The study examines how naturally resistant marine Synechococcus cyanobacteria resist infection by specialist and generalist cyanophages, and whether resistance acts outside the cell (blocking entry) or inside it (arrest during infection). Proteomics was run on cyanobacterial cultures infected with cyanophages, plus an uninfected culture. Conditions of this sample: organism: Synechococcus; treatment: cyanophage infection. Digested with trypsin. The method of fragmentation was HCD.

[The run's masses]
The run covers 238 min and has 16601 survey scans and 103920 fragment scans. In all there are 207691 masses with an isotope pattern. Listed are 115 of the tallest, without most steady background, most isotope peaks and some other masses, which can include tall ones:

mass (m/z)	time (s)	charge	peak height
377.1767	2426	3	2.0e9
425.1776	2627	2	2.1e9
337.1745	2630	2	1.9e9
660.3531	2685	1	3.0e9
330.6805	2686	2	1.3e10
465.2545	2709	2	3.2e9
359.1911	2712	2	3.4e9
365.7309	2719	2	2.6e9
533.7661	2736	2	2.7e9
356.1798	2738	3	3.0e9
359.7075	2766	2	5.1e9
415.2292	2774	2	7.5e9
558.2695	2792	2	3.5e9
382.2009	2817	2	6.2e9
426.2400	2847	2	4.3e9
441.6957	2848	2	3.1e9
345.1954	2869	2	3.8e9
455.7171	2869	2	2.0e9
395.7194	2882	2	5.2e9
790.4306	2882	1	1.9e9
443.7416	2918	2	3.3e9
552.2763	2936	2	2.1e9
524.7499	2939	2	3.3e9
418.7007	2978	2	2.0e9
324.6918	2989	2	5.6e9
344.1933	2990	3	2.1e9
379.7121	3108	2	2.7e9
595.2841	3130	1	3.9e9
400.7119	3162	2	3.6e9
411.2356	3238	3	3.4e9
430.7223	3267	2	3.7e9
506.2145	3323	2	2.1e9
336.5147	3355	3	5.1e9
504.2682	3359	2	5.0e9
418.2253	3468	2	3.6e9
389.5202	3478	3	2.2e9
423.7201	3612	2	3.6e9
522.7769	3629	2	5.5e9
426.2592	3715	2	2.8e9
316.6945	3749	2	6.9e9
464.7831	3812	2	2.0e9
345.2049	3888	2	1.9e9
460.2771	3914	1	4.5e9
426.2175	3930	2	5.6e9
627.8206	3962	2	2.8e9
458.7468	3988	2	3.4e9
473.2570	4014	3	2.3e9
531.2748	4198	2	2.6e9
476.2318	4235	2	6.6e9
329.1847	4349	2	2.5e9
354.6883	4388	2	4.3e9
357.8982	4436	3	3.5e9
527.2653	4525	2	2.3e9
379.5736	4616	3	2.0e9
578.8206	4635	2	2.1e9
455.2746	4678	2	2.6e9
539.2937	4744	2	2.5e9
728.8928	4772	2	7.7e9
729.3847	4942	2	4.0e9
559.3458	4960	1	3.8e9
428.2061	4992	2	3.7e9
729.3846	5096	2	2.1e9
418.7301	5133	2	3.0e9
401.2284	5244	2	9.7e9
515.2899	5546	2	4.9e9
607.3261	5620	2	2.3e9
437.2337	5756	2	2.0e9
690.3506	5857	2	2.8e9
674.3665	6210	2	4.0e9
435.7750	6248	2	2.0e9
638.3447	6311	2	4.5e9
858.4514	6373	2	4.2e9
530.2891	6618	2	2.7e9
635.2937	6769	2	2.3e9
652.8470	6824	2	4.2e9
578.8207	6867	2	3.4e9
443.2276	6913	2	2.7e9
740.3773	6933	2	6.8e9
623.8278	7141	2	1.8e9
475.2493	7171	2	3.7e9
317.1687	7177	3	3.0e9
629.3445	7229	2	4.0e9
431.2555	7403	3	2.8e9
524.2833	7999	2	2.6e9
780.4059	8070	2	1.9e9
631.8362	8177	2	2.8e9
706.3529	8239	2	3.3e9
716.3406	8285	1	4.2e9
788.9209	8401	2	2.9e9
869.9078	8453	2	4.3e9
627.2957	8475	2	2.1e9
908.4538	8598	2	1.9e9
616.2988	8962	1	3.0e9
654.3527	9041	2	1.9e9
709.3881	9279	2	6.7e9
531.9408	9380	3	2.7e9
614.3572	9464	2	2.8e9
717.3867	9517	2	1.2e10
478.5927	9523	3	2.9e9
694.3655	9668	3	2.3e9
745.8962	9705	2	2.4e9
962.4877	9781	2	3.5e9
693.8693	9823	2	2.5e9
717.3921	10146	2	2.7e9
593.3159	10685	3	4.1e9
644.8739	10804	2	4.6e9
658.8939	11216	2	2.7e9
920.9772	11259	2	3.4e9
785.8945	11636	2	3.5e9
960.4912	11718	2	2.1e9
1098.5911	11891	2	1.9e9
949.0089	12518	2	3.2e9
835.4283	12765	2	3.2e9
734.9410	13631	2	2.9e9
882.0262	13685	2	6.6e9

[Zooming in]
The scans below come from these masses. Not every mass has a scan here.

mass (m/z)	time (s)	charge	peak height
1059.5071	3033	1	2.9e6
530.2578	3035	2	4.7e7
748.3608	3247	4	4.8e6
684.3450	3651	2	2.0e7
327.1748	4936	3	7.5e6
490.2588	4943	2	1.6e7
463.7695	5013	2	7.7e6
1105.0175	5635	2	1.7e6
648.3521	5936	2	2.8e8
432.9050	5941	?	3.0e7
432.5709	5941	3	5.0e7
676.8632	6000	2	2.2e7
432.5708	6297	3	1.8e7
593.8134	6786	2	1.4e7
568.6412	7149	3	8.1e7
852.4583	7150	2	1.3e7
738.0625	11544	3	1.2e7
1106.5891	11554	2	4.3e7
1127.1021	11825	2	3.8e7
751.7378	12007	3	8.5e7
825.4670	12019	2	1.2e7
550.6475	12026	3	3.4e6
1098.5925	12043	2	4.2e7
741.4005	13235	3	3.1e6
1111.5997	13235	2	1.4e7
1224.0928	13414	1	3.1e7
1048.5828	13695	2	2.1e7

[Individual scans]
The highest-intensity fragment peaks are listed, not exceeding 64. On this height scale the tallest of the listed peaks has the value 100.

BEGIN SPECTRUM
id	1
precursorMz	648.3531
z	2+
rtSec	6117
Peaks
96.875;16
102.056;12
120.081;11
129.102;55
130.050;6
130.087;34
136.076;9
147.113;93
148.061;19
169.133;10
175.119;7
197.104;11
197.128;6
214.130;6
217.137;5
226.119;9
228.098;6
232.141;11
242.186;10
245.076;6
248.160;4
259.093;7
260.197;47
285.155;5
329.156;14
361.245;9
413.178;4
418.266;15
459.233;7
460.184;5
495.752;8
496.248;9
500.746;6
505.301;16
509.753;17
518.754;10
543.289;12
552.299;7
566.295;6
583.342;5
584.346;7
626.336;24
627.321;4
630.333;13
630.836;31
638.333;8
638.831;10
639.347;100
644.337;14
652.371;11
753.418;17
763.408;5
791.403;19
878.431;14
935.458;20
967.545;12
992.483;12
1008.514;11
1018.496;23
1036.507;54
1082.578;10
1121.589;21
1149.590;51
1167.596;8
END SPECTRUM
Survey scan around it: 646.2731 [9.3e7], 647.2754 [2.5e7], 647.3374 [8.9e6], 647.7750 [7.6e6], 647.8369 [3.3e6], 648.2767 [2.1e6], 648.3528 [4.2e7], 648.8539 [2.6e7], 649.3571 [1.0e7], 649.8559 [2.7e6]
Assigned peaks: [(147.113, "y1"), (260.197, "y2"), (361.245, "y3"), (418.266, "y4"), (505.301, "y5"), (652.371, "y6"), (753.418, "y7"), (967.545, "y9"), (1082.578, "y10"), (214.130, "b2"), (329.156, "b3"), (543.289, "b5"), (644.337, "b6"), (791.403, "b7"), (878.431, "b8"), (935.458, "b9"), (1036.507, "b10"), (518.754, "b10++"), (1149.590, "b11"), (129.102, "y1-H2O"), (130.087, "y1-NH3"), (242.186, "y2-H2O"), (197.104, "b2-NH3"), (413.178, "b4-NH3"), (459.233, "b9-H2O++"), (1018.496, "b10-H2O"), (509.753, "b10-H2O++"), (566.295, "b11-H2O++"), (763.408, "a7"), (1008.514, "a10"), (1121.589, "a11"), (639.347, "prec-H2O++"), (120.081, "Imm-F")]
Sequence: GRDTITFSGTLK (99%)

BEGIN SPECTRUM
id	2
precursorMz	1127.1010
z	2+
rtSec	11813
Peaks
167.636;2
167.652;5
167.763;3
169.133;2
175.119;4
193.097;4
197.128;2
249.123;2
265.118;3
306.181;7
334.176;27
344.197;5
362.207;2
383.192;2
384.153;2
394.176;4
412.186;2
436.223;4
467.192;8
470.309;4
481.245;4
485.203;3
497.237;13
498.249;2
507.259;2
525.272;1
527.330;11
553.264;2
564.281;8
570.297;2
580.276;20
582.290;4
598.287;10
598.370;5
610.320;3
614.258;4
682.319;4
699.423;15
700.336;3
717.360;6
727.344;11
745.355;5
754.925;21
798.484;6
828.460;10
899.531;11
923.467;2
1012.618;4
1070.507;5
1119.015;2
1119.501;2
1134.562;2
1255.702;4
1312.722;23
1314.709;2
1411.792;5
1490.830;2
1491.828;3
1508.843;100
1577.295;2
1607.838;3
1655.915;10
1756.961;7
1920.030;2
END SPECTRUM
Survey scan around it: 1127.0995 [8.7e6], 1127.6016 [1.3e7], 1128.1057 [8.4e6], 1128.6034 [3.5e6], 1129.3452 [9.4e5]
Assigned peaks: [(175.119, "y1"), (470.309, "y4"), (527.330, "y5"), (598.370, "y6"), (798.484, "y8"), (899.531, "y9"), (1012.618, "y10"), (1255.702, "y12"), (1312.722, "y13"), (1411.792, "y14"), (1508.843, "y15"), (754.925, "y15++"), (1655.915, "y16"), (828.460, "y16++"), (1756.961, "y17"), (1920.030, "y18"), (334.176, "b2"), (497.237, "b3"), (598.287, "b4"), (745.355, "b5"), (1490.830, "y15-H2O"), (1491.828, "y15-NH3"), (580.276, "b4-H2O"), (727.344, "b5-H2O"), (923.467, "b7-H2O"), (306.181, "a2"), (717.360, "a5"), (169.133, "int(PV-CO)"), (197.128, "int(PV)"), (249.123, "int(TF)"), (265.118, "int(YT)"), (344.197, "int(FPV)"), (383.192, "int(PVGE)"), (394.176, "int(YTF-H2O)"), (412.186, "int(YTF)"), (610.320, "int(PVGENL)")]
Sequence: [+57.0215]-LYYTFPVGENLTVTAGPVVR (65%)

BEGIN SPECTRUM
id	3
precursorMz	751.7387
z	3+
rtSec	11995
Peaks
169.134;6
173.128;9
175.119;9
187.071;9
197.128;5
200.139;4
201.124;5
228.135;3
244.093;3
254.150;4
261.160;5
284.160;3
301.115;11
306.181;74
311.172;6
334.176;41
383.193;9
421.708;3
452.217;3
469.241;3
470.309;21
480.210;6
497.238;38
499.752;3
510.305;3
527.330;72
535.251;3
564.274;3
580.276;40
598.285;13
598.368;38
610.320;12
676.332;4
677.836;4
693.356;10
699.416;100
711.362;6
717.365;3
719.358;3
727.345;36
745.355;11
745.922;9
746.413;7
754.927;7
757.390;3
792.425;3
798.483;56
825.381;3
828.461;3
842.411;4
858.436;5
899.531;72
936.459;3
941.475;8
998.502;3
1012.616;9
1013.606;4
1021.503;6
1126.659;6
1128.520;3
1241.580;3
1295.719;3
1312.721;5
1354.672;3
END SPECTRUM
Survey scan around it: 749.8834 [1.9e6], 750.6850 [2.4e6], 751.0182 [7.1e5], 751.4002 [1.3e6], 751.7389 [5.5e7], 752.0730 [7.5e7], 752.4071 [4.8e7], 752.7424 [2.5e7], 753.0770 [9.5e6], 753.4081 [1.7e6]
Assigned peaks: [(175.119, "y1"), (470.309, "y4"), (527.330, "y5"), (598.368, "y6"), (699.416, "y7"), (798.483, "y8"), (899.531, "y9"), (1012.616, "y10"), (1126.659, "y11"), (1312.721, "y13"), (754.927, "y15++"), (828.461, "y16++"), (334.176, "b2"), (497.238, "b3"), (598.285, "b4"), (745.355, "b5"), (842.411, "b6"), (941.475, "b7"), (998.502, "b8"), (1241.580, "b10"), (1354.672, "b11"), (510.305, "y5-NH3"), (745.922, "y15-H2O++"), (746.413, "y15-NH3++"), (580.276, "b4-H2O"), (727.345, "b5-H2O"), (306.181, "a2"), (469.241, "a3"), (717.365, "a5"), (169.134, "int(PV-CO)"), (173.128, "int(TV-CO)"), (187.071, "int(GE)"), (197.128, "int(PV)"), (200.139, "int(NL-CO)"), (201.124, "int(TV)"), (228.135, "int(NL)"), (244.093, "int(EN)"), (254.150, "int(PVG)"), (301.115, "int(GEN)"), (383.193, "int(PVGE)"), (610.320, "int(PVGENL)")]
Sequence: [+57.0215]-LYYTFPVGENLTVTAGPVVR (70%)

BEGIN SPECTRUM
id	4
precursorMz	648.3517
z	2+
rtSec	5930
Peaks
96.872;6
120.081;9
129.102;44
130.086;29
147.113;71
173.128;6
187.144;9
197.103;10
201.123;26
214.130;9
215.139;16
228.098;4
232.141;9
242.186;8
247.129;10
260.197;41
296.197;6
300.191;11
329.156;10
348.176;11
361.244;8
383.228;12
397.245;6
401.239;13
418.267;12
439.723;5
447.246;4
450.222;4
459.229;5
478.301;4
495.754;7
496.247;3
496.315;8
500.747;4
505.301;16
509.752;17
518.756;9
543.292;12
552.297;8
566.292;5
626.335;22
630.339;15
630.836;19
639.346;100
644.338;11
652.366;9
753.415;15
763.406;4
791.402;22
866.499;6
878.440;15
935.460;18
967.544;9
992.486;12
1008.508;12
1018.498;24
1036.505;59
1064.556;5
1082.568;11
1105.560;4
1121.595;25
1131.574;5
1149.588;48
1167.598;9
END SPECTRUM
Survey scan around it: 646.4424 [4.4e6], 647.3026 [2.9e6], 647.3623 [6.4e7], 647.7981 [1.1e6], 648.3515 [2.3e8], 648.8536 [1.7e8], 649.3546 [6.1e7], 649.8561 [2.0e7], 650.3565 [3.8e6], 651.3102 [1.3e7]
The same precursor as scan 1, but 3 min earlier. Shared peaks include scan 1's y2, y3, y4, y5, y6, y7, y9 and y10.
Assigned peaks: [(147.113, "y1"), (260.197, "y2"), (361.244, "y3"), (418.267, "y4"), (505.301, "y5"), (652.366, "y6"), (753.415, "y7"), (866.499, "y8"), (967.544, "y9"), (1082.568, "y10"), (214.130, "b2"), (329.156, "b3"), (543.292, "b5"), (644.338, "b6"), (791.402, "b7"), (878.440, "b8"), (439.723, "b8++"), (935.460, "b9"), (1036.505, "b10"), (518.756, "b10++"), (1149.588, "b11"), (129.102, "y1-H2O"), (130.086, "y1-NH3"), (242.186, "y2-H2O"), (401.239, "y4-NH3"), (1064.556, "y10-H2O"), (197.103, "b2-NH3"), (459.229, "b9-H2O++"), (1018.498, "b10-H2O"), (509.752, "b10-H2O++"), (1131.574, "b11-H2O"), (566.292, "b11-H2O++"), (763.406, "a7"), (1008.508, "a10"), (1121.595, "a11"), (639.346, "prec-H2O++"), (187.144, "int(TI-CO)"), (215.139, "int(TI)"), (120.081, "Imm-F")]
Sequence: GRDTITFSGTLK (99%)

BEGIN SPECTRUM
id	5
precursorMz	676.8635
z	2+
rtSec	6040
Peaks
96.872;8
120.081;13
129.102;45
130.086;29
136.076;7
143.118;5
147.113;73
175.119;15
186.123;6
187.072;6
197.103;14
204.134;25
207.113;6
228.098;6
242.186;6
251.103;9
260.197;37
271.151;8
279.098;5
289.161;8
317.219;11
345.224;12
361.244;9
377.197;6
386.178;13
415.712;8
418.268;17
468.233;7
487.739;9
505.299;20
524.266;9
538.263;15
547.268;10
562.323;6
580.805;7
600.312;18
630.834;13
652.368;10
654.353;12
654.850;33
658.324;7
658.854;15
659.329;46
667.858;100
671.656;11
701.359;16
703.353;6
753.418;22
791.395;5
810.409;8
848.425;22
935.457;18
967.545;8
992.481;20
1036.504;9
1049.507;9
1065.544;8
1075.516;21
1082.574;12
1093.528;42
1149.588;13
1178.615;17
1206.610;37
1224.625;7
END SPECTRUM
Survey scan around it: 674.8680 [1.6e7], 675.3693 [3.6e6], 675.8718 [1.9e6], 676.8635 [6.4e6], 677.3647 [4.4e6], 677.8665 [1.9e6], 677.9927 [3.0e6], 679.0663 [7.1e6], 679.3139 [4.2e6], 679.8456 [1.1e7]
Compared with scan 1, the neutral mass is about 57.02 Da heavier. Recurring here: scan 1's y2, y3, y4, y5, y6, y7, y9 and y10. Shifted by that mass: scan 1's b2 to 271.151, b3 to 386.178, b5 to 600.312, b6 to 701.359, b7 to 848.425.
Assigned peaks: [(147.113, "y1"), (260.197, "y2"), (361.244, "y3"), (418.268, "y4"), (505.299, "y5"), (652.368, "y6"), (753.418, "y7"), (967.545, "y9"), (1082.574, "y10"), (271.151, "b2"), (386.178, "b3"), (600.312, "b5"), (701.359, "b6"), (848.425, "b7"), (935.457, "b8"), (468.233, "b8++"), (992.481, "b9"), (1093.528, "b10"), (547.268, "b10++"), (1206.610, "b11"), (129.102, "y1-H2O"), (130.086, "y1-NH3"), (242.186, "y2-H2O"), (1065.544, "y10-NH3"), (415.712, "b7-H2O++"), (487.739, "b9-H2O++"), (1075.516, "b10-H2O"), (538.263, "b10-H2O++"), (1178.615, "a11"), (667.858, "prec-H2O++"), (120.081, "Imm-F")]
Sequence: [+57.0215]-GRDTITFSGTLK (60%)

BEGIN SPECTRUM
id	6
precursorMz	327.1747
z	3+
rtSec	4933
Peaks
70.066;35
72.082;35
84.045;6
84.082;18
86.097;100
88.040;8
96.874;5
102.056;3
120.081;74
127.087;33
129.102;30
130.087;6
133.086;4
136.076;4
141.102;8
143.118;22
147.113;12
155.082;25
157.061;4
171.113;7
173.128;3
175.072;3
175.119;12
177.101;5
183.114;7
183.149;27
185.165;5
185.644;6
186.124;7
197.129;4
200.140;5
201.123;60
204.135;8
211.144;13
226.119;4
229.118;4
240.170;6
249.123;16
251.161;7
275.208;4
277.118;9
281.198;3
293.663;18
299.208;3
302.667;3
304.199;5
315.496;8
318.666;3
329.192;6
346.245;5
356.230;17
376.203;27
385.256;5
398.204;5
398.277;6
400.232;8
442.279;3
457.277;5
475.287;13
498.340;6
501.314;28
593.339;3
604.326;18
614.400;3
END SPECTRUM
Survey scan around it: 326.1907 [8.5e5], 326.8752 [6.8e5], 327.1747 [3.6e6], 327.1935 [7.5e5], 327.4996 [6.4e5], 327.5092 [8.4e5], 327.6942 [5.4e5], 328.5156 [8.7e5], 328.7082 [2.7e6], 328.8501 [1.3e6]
Assigned peaks: [(147.113, "y1"), (275.208, "y2"), (346.245, "y3"), (475.287, "y4"), (604.326, "y5"), (302.667, "y5++"), (376.203, "y6++"), (229.118, "b2"), (129.102, "y1-H2O"), (130.087, "y1-NH3"), (457.277, "y4-H2O"), (293.663, "y5-H2O++"), (88.040, "a1"), (201.123, "a2"), (200.140, "int(AK)"), (249.123, "int(FE-CO)"), (277.118, "int(FE)"), (84.045, "Imm-E-H2O"), (84.082, "Imm-K-NH3"), (86.097, "Imm-L/I"), (102.056, "Imm-E"), (120.081, "Imm-F")]
Sequence: DLFEEAKK (99%)

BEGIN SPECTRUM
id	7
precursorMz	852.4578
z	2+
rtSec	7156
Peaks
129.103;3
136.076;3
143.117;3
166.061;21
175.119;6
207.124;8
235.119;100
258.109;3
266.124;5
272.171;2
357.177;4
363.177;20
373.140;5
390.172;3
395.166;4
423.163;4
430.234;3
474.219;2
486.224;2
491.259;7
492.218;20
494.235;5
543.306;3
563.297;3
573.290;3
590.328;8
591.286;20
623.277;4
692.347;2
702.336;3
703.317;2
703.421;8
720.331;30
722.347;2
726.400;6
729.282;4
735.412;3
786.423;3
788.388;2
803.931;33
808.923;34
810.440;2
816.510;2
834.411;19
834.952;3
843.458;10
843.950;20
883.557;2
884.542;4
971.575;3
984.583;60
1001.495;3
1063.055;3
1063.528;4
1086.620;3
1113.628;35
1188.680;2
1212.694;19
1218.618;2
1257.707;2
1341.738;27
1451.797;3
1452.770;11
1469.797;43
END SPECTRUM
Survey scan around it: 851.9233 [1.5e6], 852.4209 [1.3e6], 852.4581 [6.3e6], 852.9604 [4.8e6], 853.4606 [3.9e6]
Assigned peaks: [(175.119, "y1"), (491.259, "y5"), (590.328, "y6"), (984.583, "y10"), (1113.628, "y11"), (1212.694, "y12"), (1341.738, "y13"), (1469.797, "y14"), (803.931, "y15++"), (235.119, "b2"), (363.177, "b3"), (492.218, "b4"), (591.286, "b5"), (720.331, "b6"), (1451.797, "y14-H2O"), (1452.770, "y14-NH3"), (726.400, "y14-H2O++"), (207.124, "a2"), (563.297, "a5"), (843.458, "prec-H2O++"), (843.950, "prec-NH3++"), (258.109, "int(QE)"), (266.124, "int(HQ)"), (357.177, "int(QEV)"), (395.166, "int(HQE)"), (494.235, "int(HQEV)")]
Sequence: PHQEVEPALIVSGATR (99%)

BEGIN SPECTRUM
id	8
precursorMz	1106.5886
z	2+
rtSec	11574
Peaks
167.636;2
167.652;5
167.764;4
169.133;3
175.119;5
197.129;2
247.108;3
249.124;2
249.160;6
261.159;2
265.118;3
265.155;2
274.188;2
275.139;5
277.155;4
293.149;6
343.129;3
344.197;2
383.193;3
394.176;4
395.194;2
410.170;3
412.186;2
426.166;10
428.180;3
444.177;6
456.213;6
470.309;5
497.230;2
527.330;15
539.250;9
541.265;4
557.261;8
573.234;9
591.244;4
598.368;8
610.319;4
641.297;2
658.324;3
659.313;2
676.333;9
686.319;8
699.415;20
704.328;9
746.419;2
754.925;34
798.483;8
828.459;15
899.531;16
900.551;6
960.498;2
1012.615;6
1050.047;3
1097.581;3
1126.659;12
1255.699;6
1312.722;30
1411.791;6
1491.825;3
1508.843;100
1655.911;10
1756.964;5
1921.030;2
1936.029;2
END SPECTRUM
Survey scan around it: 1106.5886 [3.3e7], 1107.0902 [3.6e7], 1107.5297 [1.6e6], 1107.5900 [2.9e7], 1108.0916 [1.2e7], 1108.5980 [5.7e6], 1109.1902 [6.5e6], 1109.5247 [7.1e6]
Assigned peaks: nothing assigned
Sequence: no peptide assigned

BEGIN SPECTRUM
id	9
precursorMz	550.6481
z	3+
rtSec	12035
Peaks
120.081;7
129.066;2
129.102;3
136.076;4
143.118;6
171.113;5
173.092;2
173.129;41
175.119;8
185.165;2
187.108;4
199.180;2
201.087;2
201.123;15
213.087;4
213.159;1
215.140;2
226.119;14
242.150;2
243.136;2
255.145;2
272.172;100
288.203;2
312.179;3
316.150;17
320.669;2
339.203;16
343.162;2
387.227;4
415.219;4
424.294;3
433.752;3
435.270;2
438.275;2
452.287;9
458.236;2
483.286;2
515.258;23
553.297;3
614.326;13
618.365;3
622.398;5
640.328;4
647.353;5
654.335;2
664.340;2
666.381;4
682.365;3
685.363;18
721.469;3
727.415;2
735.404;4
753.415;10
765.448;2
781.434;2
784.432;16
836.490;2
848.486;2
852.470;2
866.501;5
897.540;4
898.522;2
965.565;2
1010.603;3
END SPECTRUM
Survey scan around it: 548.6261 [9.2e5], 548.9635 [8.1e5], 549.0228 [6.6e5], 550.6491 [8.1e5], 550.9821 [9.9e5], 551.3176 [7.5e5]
Assigned peaks: [(175.119, "y1"), (272.172, "y2"), (458.236, "y4"), (515.258, "y5"), (614.326, "y6"), (685.363, "y7"), (784.432, "y8"), (1010.603, "y10"), (618.365, "y12++"), (201.123, "b2"), (316.150, "b3"), (415.219, "b4"), (640.328, "b6"), (753.415, "b7"), (866.501, "b8"), (965.565, "b9"), (255.145, "y2-NH3"), (735.404, "b7-H2O"), (848.486, "b8-H2O"), (173.129, "a2"), (387.227, "a4"), (129.066, "int(GA)"), (143.118, "int(VA-CO)"), (171.113, "int(VA)"), (185.165, "int(IV-CO)"), (213.087, "int(DP)"), (213.159, "int(IV)"), (226.119, "int(PQ)"), (242.150, "int(QL)"), (339.203, "int(PQL)"), (343.162, "int(VGAD)"), (438.275, "int(VPQL)"), (452.287, "int(PQLI)")]
Sequence: SIDVPQLIVAVGADPR (99%)

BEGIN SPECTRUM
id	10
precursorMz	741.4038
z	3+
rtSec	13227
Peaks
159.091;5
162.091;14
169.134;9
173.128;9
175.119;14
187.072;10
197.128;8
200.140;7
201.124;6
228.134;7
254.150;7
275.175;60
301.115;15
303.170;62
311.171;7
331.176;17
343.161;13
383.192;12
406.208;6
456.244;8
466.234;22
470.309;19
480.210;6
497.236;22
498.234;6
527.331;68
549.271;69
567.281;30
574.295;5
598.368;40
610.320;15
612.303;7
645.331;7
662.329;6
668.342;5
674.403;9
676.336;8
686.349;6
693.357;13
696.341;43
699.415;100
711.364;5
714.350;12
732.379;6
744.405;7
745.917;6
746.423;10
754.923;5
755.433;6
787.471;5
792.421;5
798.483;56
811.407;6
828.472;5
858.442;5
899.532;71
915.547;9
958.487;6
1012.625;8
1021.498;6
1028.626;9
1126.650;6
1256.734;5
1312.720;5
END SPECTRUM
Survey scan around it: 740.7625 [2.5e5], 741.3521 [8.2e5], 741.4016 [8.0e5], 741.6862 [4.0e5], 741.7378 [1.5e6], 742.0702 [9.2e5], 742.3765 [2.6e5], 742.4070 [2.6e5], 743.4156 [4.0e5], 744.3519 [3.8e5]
Assigned peaks: [(175.119, "y1"), (470.309, "y4"), (527.331, "y5"), (598.368, "y6"), (699.415, "y7"), (798.483, "y8"), (899.532, "y9"), (1126.650, "y11"), (1312.720, "y13"), (754.923, "y15++"), (303.170, "b2"), (466.234, "b3"), (567.281, "b4"), (714.350, "b5"), (811.407, "b6"), (745.917, "y15-H2O++"), (549.271, "b4-H2O"), (696.341, "b5-H2O"), (275.175, "a2"), (169.134, "int(PV-CO)"), (173.128, "int(TV-CO)"), (187.072, "int(GE)"), (197.128, "int(PV)"), (200.140, "int(NL-CO)"), (201.124, "int(TV)"), (228.134, "int(NL)"), (254.150, "int(PVG)"), (301.115, "int(GEN)"), (383.192, "int(PVGE)"), (497.236, "int(PVGEN)"), (610.320, "int(PVGENL)"), (746.423, "y15-H2O++ iso1")]
Sequence: [+26.0157]-LYYTFPVGENLTVTAGPVVR (85%)

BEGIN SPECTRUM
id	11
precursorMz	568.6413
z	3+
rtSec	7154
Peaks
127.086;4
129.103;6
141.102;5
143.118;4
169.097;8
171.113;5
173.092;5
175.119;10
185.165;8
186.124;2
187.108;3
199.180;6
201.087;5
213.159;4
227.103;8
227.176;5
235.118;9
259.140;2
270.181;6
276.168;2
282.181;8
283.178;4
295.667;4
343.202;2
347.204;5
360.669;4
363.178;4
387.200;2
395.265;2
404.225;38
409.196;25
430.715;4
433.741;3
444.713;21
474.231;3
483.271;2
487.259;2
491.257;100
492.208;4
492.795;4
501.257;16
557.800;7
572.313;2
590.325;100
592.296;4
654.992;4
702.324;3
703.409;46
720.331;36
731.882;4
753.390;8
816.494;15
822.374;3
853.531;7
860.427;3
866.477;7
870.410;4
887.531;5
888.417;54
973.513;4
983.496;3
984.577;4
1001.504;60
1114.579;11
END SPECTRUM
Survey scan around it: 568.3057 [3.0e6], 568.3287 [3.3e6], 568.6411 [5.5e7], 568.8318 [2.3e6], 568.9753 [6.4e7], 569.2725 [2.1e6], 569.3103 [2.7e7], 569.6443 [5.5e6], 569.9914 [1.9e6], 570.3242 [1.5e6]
Same neutral mass as scan 7, at another charge and at about the same time. Recurring here: that scan's b2, b3, b6, y1, y5, y6 and y10.
Assigned peaks: [(175.119, "y1"), (276.168, "y2"), (347.204, "y3"), (404.225, "y4"), (491.257, "y5"), (590.325, "y6"), (295.667, "y6++"), (703.409, "y7"), (816.494, "y8"), (887.531, "y9"), (984.577, "y10"), (492.795, "y10++"), (235.118, "b2"), (363.178, "b3"), (720.331, "b6"), (360.669, "b6++"), (409.196, "b7++"), (888.417, "b8"), (444.713, "b8++"), (1001.504, "b9"), (501.257, "b9++"), (1114.579, "b10"), (557.800, "b10++"), (259.140, "y2-NH3"), (387.200, "y4-NH3"), (474.231, "y5-NH3"), (572.313, "y6-H2O"), (343.202, "y7-H2O++"), (702.324, "b6-H2O"), (870.410, "b8-H2O"), (983.496, "b9-H2O"), (860.427, "a8"), (973.513, "a9"), (141.102, "int(PA-CO)"), (169.097, "int(PA)"), (173.092, "int(AT)"), (185.165, "int(IV-CO)"), (187.108, "int(VS)"), (199.180, "int(LI-CO)"), (213.159, "int(IV)"), (227.103, "int(EP)"), (227.176, "int(LI)"), (282.181, "int(PAL)"), (395.265, "int(PALI)")]
Sequence: PHQEVEPALIVSGATR (99%)

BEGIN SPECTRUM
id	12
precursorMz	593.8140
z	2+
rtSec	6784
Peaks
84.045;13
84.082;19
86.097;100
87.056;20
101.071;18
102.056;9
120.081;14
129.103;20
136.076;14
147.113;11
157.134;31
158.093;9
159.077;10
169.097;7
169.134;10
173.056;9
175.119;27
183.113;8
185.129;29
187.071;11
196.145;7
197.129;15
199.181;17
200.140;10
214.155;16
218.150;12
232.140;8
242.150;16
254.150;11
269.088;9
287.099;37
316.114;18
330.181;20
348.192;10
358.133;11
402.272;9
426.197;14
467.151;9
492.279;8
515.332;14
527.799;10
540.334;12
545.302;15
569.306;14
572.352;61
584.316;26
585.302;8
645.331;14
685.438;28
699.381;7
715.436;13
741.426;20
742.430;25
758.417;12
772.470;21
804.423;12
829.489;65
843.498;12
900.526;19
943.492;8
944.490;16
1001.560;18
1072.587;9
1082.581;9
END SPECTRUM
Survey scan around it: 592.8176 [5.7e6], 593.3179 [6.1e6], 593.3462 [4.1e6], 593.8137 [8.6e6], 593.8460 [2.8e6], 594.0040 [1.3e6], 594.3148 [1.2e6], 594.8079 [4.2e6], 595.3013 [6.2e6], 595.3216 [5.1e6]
Assigned peaks: [(175.119, "y1"), (515.332, "y5"), (572.352, "y6"), (685.438, "y7"), (772.470, "y8"), (829.489, "y9"), (900.526, "y10"), (173.056, "b2"), (287.099, "b3"), (358.133, "b4"), (158.093, "y1-NH3"), (269.088, "b3-H2O"), (585.302, "prec-NH3++"), (86.097, "Imm-L/I"), (87.056, "Imm-N")]
Sequence: DGNAGSIGGLVAR (99%)

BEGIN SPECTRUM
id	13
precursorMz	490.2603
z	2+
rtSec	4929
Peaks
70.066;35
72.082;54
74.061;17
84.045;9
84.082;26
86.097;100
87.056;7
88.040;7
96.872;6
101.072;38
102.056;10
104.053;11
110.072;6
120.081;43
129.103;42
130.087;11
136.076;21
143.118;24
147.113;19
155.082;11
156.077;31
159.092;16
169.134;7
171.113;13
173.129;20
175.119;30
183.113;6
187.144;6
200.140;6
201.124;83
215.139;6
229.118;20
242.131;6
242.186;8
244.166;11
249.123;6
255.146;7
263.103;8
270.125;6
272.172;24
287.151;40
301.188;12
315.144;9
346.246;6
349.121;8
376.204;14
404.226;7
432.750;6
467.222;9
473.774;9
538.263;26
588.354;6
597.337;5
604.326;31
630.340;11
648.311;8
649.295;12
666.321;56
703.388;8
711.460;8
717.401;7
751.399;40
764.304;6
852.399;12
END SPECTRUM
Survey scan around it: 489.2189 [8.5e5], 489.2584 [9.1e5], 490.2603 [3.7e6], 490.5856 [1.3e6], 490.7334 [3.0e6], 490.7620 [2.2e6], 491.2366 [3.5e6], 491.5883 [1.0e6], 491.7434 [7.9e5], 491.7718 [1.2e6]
Same neutral mass as scan 6, in a different charge state and at about the same time. The peaks in common include that scan's b2, y1, y3, y5 and y6++.
Assigned peaks: [(147.113, "y1"), (346.246, "y3"), (604.326, "y5"), (751.399, "y6"), (376.204, "y6++"), (432.750, "y7++"), (229.118, "b2"), (129.103, "y1-H2O"), (130.087, "y1-NH3"), (88.040, "a1"), (201.124, "a2"), (84.045, "Imm-E-H2O"), (84.082, "Imm-K-NH3"), (86.097, "Imm-L/I"), (102.056, "Imm-E"), (120.081, "Imm-F")]
Sequence: DLFEEAKK (98%)

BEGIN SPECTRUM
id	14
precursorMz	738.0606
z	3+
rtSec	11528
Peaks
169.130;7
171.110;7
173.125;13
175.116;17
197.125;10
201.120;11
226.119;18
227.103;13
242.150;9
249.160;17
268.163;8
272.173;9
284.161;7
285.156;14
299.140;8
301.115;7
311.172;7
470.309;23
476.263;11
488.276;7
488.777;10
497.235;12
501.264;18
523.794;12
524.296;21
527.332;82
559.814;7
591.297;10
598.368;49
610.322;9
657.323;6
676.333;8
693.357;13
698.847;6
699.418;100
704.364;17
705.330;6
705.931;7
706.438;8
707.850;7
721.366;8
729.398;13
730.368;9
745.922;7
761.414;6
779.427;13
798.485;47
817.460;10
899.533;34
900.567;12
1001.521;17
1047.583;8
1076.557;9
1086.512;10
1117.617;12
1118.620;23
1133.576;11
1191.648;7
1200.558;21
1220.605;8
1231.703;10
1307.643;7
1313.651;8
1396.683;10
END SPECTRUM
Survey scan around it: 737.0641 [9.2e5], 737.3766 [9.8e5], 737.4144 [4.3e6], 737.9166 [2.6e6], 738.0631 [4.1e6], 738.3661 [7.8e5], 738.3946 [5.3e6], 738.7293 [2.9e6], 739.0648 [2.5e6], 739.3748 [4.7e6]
Assigned peaks: [(470.309, "y4"), (527.332, "y5"), (598.368, "y6"), (699.418, "y7"), (798.485, "y8"), (899.533, "y9"), (1086.512, "b9"), (1200.558, "b10"), (1313.651, "b11"), (1396.683, "b12-H2O"), (249.160, "a2"), (226.119, "int(AGP)"), (301.115, "int(GEN)")]
Sequence: LYYTFP[+15.9949]VGENLTVTAGPVVR (35%)

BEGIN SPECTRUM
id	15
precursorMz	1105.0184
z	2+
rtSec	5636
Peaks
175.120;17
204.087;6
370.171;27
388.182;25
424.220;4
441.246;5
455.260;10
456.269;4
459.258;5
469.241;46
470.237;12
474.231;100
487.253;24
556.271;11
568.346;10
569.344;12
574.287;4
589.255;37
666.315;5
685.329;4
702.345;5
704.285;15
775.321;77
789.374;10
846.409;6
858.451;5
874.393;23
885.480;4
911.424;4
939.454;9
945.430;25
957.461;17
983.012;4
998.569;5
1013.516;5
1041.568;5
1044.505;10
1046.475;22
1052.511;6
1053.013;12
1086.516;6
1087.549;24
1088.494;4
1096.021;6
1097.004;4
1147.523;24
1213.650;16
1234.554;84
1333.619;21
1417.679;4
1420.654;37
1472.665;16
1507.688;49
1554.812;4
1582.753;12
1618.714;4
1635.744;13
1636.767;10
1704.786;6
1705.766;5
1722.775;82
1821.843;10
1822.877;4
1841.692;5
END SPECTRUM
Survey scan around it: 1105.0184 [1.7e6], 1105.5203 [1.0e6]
Assigned peaks: [(175.120, "y1"), (474.231, "y4"), (589.255, "y5"), (704.285, "y6"), (775.321, "y7"), (874.393, "y8"), (945.430, "y9"), (1046.475, "y10"), (1147.523, "y11"), (1234.554, "y12"), (1333.619, "y13"), (1420.654, "y14"), (1507.688, "y15"), (1635.744, "y16"), (1722.775, "y17"), (1821.843, "y18"), (911.424, "y18++"), (388.182, "b4"), (487.253, "b5"), (574.287, "b6"), (702.345, "b7"), (789.374, "b8"), (1618.714, "y16-NH3"), (1705.766, "y17-NH3"), (370.171, "b4-H2O"), (469.241, "b5-H2O"), (556.271, "b6-H2O"), (957.461, "b10-H2O"), (1044.505, "b11-H2O"), (1417.679, "b15-NH3"), (459.258, "a5"), (1096.021, "prec-H2O++")]
Sequence: ATNTVSQSSVSTTAVADDPSDR (99%)

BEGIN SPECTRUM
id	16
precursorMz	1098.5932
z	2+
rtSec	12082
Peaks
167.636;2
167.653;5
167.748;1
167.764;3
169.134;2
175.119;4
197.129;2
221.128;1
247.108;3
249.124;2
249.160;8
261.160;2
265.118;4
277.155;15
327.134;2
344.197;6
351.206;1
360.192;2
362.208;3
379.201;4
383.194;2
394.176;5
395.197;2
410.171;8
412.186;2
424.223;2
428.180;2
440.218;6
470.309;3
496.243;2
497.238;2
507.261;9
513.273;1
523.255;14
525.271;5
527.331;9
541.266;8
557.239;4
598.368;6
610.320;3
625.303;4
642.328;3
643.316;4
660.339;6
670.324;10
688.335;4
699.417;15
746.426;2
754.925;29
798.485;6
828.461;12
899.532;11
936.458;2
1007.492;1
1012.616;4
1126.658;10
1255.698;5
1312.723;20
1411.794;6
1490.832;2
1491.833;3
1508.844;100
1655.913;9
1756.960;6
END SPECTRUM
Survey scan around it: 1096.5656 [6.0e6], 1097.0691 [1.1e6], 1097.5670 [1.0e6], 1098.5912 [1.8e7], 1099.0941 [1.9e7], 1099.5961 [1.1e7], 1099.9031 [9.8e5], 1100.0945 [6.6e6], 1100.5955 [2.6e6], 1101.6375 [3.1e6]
Against scan 10, the neutral mass is about 26.02 Da lighter. Shared peaks include scan 10's y5, y6, y7, y8, y9, y11, y13 and y15++. Shifted by that mass: scan 10's b2 to 277.155, b3 to 440.218, b4 to 541.266, b5 to 688.335.
Assigned peaks: [(175.119, "y1"), (470.309, "y4"), (527.331, "y5"), (598.368, "y6"), (699.417, "y7"), (798.485, "y8"), (899.532, "y9"), (1012.616, "y10"), (1126.658, "y11"), (1255.698, "y12"), (1312.723, "y13"), (1411.794, "y14"), (1508.844, "y15"), (754.925, "y15++"), (1655.913, "y16"), (828.461, "y16++"), (1756.960, "y17"), (277.155, "b2"), (440.218, "b3"), (541.266, "b4"), (688.335, "b5"), (1490.832, "y15-H2O"), (523.255, "b4-H2O"), (670.324, "b5-H2O"), (249.160, "a2"), (513.273, "a4"), (660.339, "a5"), (169.134, "int(PV-CO)"), (197.129, "int(PV)"), (221.128, "int(TF-CO)"), (247.108, "int(YT-H2O)"), (249.124, "int(TF)"), (265.118, "int(YT)"), (327.134, "int(YY)"), (344.197, "int(FPV)"), (383.194, "int(PVGE)"), (394.176, "int(YTF-H2O)"), (410.171, "int(YYT-H2O)"), (412.186, "int(YTF)"), (428.180, "int(YYT)"), (497.238, "int(PVGEN)"), (610.320, "int(PVGENL)"), (1491.833, "y15-H2O iso1")]
Sequence: LYYTFPVGENLTVTAGPVVR (99%)

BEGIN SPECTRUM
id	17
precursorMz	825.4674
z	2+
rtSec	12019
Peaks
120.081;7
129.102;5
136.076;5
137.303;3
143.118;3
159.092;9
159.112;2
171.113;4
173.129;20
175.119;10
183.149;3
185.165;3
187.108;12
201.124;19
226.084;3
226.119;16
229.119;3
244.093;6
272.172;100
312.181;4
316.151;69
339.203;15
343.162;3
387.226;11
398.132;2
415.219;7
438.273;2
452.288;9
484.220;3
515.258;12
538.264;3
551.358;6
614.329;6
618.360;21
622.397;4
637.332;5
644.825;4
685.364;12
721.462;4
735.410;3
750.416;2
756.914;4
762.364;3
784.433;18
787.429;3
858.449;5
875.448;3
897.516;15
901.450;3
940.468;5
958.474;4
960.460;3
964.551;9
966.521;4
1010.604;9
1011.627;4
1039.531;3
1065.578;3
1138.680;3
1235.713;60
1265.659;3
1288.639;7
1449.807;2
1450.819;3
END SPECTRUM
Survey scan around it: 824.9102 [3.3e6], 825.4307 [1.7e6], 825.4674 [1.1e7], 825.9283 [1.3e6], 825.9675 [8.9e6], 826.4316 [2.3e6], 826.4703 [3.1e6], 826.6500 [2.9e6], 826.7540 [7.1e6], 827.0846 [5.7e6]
Same neutral mass as scan 9, in a different charge state and at about the same time. Shared peaks include scan 9's y1, y2, y5, y6, y7, y8, y10 and y12++.
Assigned peaks: [(175.119, "y1"), (272.172, "y2"), (515.258, "y5"), (614.329, "y6"), (685.364, "y7"), (784.433, "y8"), (897.516, "y9"), (1010.604, "y10"), (1235.713, "y12"), (618.360, "y12++"), (1449.807, "y14"), (201.124, "b2"), (316.151, "b3"), (415.219, "b4"), (735.410, "b7-H2O"), (173.129, "a2"), (387.226, "a4"), (143.118, "int(VA-CO)"), (171.113, "int(VA)"), (226.119, "int(PQ)"), (229.119, "int(ID)"), (244.093, "int(GAD)"), (339.203, "int(PQL)"), (343.162, "int(VGAD)"), (438.273, "int(VPQL)"), (452.288, "int(PQLI)"), (551.358, "int(PQLIV)"), (622.397, "int(PQLIVA)"), (1450.819, "y14 iso1")]
Sequence: SIDVPQLIVAVGADPR (99%)

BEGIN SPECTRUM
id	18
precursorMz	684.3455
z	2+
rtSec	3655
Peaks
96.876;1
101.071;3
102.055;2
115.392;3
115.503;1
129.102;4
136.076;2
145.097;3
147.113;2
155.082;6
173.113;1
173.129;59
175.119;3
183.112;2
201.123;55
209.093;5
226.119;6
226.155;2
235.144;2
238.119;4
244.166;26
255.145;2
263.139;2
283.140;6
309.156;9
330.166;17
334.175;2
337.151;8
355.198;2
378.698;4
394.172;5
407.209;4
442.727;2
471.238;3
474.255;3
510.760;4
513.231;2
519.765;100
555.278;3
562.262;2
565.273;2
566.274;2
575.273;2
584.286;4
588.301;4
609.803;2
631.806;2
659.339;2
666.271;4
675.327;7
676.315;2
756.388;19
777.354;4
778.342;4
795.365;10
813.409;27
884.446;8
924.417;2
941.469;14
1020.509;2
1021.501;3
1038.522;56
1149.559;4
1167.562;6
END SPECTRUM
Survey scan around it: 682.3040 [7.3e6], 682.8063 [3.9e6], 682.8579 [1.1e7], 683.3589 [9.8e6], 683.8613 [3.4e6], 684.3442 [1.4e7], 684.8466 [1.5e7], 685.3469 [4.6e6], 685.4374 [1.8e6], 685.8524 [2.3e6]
Assigned peaks: [(147.113, "y1"), (244.166, "y2"), (474.255, "y4"), (588.301, "y5"), (659.339, "y6"), (756.388, "y7"), (378.698, "y7++"), (813.409, "y8"), (407.209, "y8++"), (884.446, "y9"), (442.727, "y9++"), (941.469, "y10"), (471.238, "y10++"), (1038.522, "y11"), (519.765, "y11++"), (1167.562, "y12"), (584.286, "y12++"), (201.123, "b2"), (330.166, "b3"), (555.278, "b6"), (129.102, "y1-H2O"), (226.155, "y2-H2O"), (355.198, "y3-H2O"), (1020.509, "y11-H2O"), (1021.501, "y11-NH3"), (510.760, "y11-H2O++"), (1149.559, "y12-H2O"), (183.112, "b2-H2O"), (173.129, "a2"), (155.082, "int(PG)"), (226.119, "int(PGA)"), (283.140, "int(PAN)"), (513.231, "int(PANTE)"), (102.055, "Imm-E")]
Sequence: TVEPGAGPANTEPK (99%)

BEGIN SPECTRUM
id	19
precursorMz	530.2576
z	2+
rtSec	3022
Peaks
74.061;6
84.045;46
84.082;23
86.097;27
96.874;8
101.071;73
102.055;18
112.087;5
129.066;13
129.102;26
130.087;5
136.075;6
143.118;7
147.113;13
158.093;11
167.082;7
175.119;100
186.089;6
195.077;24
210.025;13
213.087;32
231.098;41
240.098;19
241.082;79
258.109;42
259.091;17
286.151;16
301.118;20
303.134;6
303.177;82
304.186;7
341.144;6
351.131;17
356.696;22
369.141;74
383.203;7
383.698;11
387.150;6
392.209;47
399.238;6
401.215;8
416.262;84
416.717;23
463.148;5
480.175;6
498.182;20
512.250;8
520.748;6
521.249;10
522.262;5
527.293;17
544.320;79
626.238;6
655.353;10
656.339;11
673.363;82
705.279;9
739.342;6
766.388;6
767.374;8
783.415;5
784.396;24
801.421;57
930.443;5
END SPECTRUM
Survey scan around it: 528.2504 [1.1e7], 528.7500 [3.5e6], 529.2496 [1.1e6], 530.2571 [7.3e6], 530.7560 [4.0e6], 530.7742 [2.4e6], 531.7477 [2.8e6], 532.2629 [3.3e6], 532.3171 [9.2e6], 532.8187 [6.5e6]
Assigned peaks: [(175.119, "y1"), (303.177, "y2"), (416.262, "y3"), (544.320, "y4"), (673.363, "y5"), (801.421, "y6"), (401.215, "y6++"), (259.091, "b2"), (387.150, "b3"), (158.093, "y1-NH3"), (286.151, "y2-NH3"), (399.238, "y3-NH3"), (527.293, "y4-NH3"), (655.353, "y5-H2O"), (656.339, "y5-NH3"), (783.415, "y6-H2O"), (784.396, "y6-NH3"), (392.209, "y6-H2O++"), (241.082, "b2-H2O"), (369.141, "b3-H2O"), (498.182, "b4-H2O"), (626.238, "b5-H2O"), (102.055, "a1"), (231.098, "a2"), (521.249, "prec-H2O++"), (240.098, "int(EQ-H2O)"), (258.109, "int(EQ)"), (84.045, "Imm-E-H2O"), (86.097, "Imm-L/I"), (101.071, "Imm-Q"), (112.087, "Imm-R-NH3")]
Sequence: EEQEQLQR (99%)

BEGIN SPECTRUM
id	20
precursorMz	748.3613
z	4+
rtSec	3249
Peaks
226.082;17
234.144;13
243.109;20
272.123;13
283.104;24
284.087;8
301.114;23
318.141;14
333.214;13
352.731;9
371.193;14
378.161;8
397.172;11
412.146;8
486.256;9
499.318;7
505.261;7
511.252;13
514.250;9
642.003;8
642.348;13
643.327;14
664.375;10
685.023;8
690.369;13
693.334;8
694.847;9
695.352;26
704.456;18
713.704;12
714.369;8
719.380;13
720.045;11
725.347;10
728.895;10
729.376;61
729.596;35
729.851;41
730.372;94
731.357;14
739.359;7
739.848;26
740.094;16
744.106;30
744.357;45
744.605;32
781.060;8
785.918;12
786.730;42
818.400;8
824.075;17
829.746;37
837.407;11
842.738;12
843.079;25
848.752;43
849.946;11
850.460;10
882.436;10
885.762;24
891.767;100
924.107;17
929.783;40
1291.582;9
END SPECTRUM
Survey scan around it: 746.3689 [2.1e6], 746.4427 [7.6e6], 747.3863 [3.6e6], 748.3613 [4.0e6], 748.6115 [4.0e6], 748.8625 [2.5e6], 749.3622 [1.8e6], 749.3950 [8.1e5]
Assigned peaks: [(318.141, "y3"), (704.456, "b6"), (352.731, "b6++"), (499.318, "b9++"), (333.214, "b9+++"), (664.375, "b12++"), (728.895, "b13++"), (785.918, "b14++"), (690.369, "b18+++"), (719.380, "b19+++"), (786.730, "b21+++"), (829.746, "b22+++"), (848.752, "b23+++"), (891.767, "b24+++"), (929.783, "b25+++"), (301.114, "y3-NH3"), (744.106, "prec-NH3++++"), (744.357, "prec-NH3++++ iso1"), (744.605, "prec-NH3++++ iso2")]
Sequence: RPKPPKPPVNSEENKQNQSSDEGENQG (90%)

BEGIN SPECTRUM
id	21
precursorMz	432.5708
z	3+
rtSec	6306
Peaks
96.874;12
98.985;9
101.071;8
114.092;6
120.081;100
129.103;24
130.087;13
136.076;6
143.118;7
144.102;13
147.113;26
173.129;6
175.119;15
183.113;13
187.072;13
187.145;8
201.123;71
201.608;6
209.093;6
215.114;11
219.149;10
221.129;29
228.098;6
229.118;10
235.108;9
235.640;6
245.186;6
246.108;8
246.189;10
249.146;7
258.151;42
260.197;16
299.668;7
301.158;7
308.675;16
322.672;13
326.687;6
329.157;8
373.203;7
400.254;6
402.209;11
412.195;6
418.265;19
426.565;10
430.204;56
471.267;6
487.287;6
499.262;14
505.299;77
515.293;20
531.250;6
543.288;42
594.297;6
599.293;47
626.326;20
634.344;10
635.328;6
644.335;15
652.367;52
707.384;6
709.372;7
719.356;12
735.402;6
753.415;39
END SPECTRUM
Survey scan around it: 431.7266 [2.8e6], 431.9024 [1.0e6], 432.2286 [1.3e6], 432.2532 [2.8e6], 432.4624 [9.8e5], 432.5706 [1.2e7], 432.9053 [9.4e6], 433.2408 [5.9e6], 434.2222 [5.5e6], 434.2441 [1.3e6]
Same neutral mass as scan 1, in a different charge state, but 3 min later. Recurring here: scan 1's b5, b6, y1, y2, y4, y5, y6 and y7.
Assigned peaks: [(147.113, "y1"), (260.197, "y2"), (418.265, "y4"), (505.299, "y5"), (652.367, "y6"), (326.687, "y6++"), (753.415, "y7"), (329.157, "b3"), (430.204, "b4"), (543.288, "b5"), (644.335, "b6"), (322.672, "b6++"), (129.103, "y1-H2O"), (130.087, "y1-NH3"), (400.254, "y4-H2O"), (201.123, "y4-NH3++"), (487.287, "y5-H2O"), (735.402, "y7-H2O"), (412.195, "b4-H2O"), (626.326, "b6-H2O"), (301.158, "a3"), (402.209, "a4"), (515.293, "a5"), (426.565, "prec-H2O+++"), (228.098, "int(SGT-H2O)"), (235.108, "int(FS)"), (246.108, "int(SGT)"), (120.081, "Imm-F")]
Sequence: GRDTITFSGTLK (99%)

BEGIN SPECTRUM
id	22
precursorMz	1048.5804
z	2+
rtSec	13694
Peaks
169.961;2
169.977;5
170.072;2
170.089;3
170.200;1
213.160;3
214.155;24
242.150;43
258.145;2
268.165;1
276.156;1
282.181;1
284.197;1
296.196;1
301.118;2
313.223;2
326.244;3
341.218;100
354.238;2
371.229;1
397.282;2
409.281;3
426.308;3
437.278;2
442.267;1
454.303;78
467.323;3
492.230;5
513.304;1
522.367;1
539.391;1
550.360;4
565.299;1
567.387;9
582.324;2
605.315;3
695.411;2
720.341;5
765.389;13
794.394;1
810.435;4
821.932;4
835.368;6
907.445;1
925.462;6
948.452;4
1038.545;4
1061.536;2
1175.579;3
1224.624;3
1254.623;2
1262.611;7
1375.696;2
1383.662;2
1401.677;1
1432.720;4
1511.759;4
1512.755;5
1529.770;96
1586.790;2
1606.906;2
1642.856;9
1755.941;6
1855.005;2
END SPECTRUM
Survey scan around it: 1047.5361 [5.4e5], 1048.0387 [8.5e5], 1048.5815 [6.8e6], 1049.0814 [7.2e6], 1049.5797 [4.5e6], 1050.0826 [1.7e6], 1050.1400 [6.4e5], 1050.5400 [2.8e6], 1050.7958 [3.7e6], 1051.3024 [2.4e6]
Assigned peaks: [(276.156, "y2"), (492.230, "y4"), (605.315, "y5"), (720.341, "y6"), (835.368, "y7"), (948.452, "y8"), (1061.536, "y9"), (1175.579, "y10"), (1262.611, "y11"), (1375.696, "y12"), (1432.720, "y13"), (1529.770, "y14"), (765.389, "y14++"), (1642.856, "y15"), (821.932, "y15++"), (1755.941, "y16"), (1855.005, "y17"), (242.150, "b2"), (341.218, "b3"), (454.303, "b4"), (567.387, "b5"), (258.145, "y2-H2O"), (1511.759, "y14-H2O"), (1512.755, "y14-NH3"), (214.155, "a2"), (313.223, "a3"), (426.308, "a4"), (539.391, "a5"), (213.160, "int(LV)"), (268.165, "int(LPG)"), (326.244, "int(LVL)"), (582.324, "int(PGLSNL)")]
Sequence: [+57.0215]-ALVLLPGLSNLIDDISEEK (65%)

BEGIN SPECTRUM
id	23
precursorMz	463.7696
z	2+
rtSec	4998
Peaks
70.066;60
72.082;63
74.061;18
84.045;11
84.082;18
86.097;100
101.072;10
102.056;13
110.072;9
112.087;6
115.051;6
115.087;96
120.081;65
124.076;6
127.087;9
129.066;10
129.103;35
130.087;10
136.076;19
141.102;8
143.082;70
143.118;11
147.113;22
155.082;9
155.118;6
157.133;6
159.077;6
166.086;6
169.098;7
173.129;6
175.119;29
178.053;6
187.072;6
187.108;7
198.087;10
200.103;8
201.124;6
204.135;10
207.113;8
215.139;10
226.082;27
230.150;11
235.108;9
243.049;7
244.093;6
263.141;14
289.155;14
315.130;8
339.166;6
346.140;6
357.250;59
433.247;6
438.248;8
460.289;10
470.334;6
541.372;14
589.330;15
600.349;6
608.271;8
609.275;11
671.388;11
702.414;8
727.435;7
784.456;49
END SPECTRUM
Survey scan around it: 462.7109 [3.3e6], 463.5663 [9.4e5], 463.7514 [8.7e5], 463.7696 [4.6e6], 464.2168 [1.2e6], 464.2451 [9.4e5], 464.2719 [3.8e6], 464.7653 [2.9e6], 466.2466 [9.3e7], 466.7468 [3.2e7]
Assigned peaks: [(147.113, "y1"), (357.250, "y3"), (470.334, "y4"), (541.372, "y5"), (727.435, "y7"), (784.456, "y8"), (143.082, "b2"), (200.103, "b3"), (129.103, "y1-H2O"), (130.087, "y1-NH3"), (115.087, "a2"), (101.072, "int(AG-CO)"), (115.051, "int(GG)"), (129.066, "int(AG)"), (159.077, "int(GE-CO)"), (187.072, "int(GE)"), (226.082, "int(GGE-H2O)"), (244.093, "int(GGE)"), (315.130, "int(AGGE)"), (70.066, "Imm-P"), (84.045, "Imm-E-H2O"), (84.082, "Imm-K-NH3"), (86.097, "Imm-L/I"), (102.056, "Imm-E")]
Sequence: AAGGEALPLK (99%)

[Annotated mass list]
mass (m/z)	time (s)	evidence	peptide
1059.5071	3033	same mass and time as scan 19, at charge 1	EEQEQLQR
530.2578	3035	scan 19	EEQEQLQR
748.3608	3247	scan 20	RPKPPKPPVNSEENKQNQSSDEGENQG
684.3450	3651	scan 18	TVEPGAGPANTEPK
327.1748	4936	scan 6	DLFEEAKK
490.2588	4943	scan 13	DLFEEAKK
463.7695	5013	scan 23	AAGGEALPLK
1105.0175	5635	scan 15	ATNTVSQSSVSTTAVADDPSDR
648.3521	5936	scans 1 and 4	GRDTITFSGTLK
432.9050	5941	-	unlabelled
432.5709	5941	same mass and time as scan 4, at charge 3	GRDTITFSGTLK
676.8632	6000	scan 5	[+57.0215]-GRDTITFSGTLK (uncertain)
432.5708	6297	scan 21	GRDTITFSGTLK
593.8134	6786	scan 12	DGNAGSIGGLVAR
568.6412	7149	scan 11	PHQEVEPALIVSGATR
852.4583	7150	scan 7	PHQEVEPALIVSGATR
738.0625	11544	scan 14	LYYTFP[+15.9949]VGENLTVTAGPVVR (only a guess)
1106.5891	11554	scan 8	unlabelled
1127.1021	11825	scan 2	[+57.0215]-LYYTFPVGENLTVTAGPVVR (uncertain)
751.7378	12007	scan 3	[+57.0215]-LYYTFPVGENLTVTAGPVVR (uncertain)
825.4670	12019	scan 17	SIDVPQLIVAVGADPR
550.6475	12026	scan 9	SIDVPQLIVAVGADPR
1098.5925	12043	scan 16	LYYTFPVGENLTVTAGPVVR
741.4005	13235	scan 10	[+26.0157]-LYYTFPVGENLTVTAGPVVR
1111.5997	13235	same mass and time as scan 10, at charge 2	[+26.0157]-LYYTFPVGENLTVTAGPVVR
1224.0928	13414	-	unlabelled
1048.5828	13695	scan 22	[+57.0215]-ALVLLPGLSNLIDDISEEK (uncertain)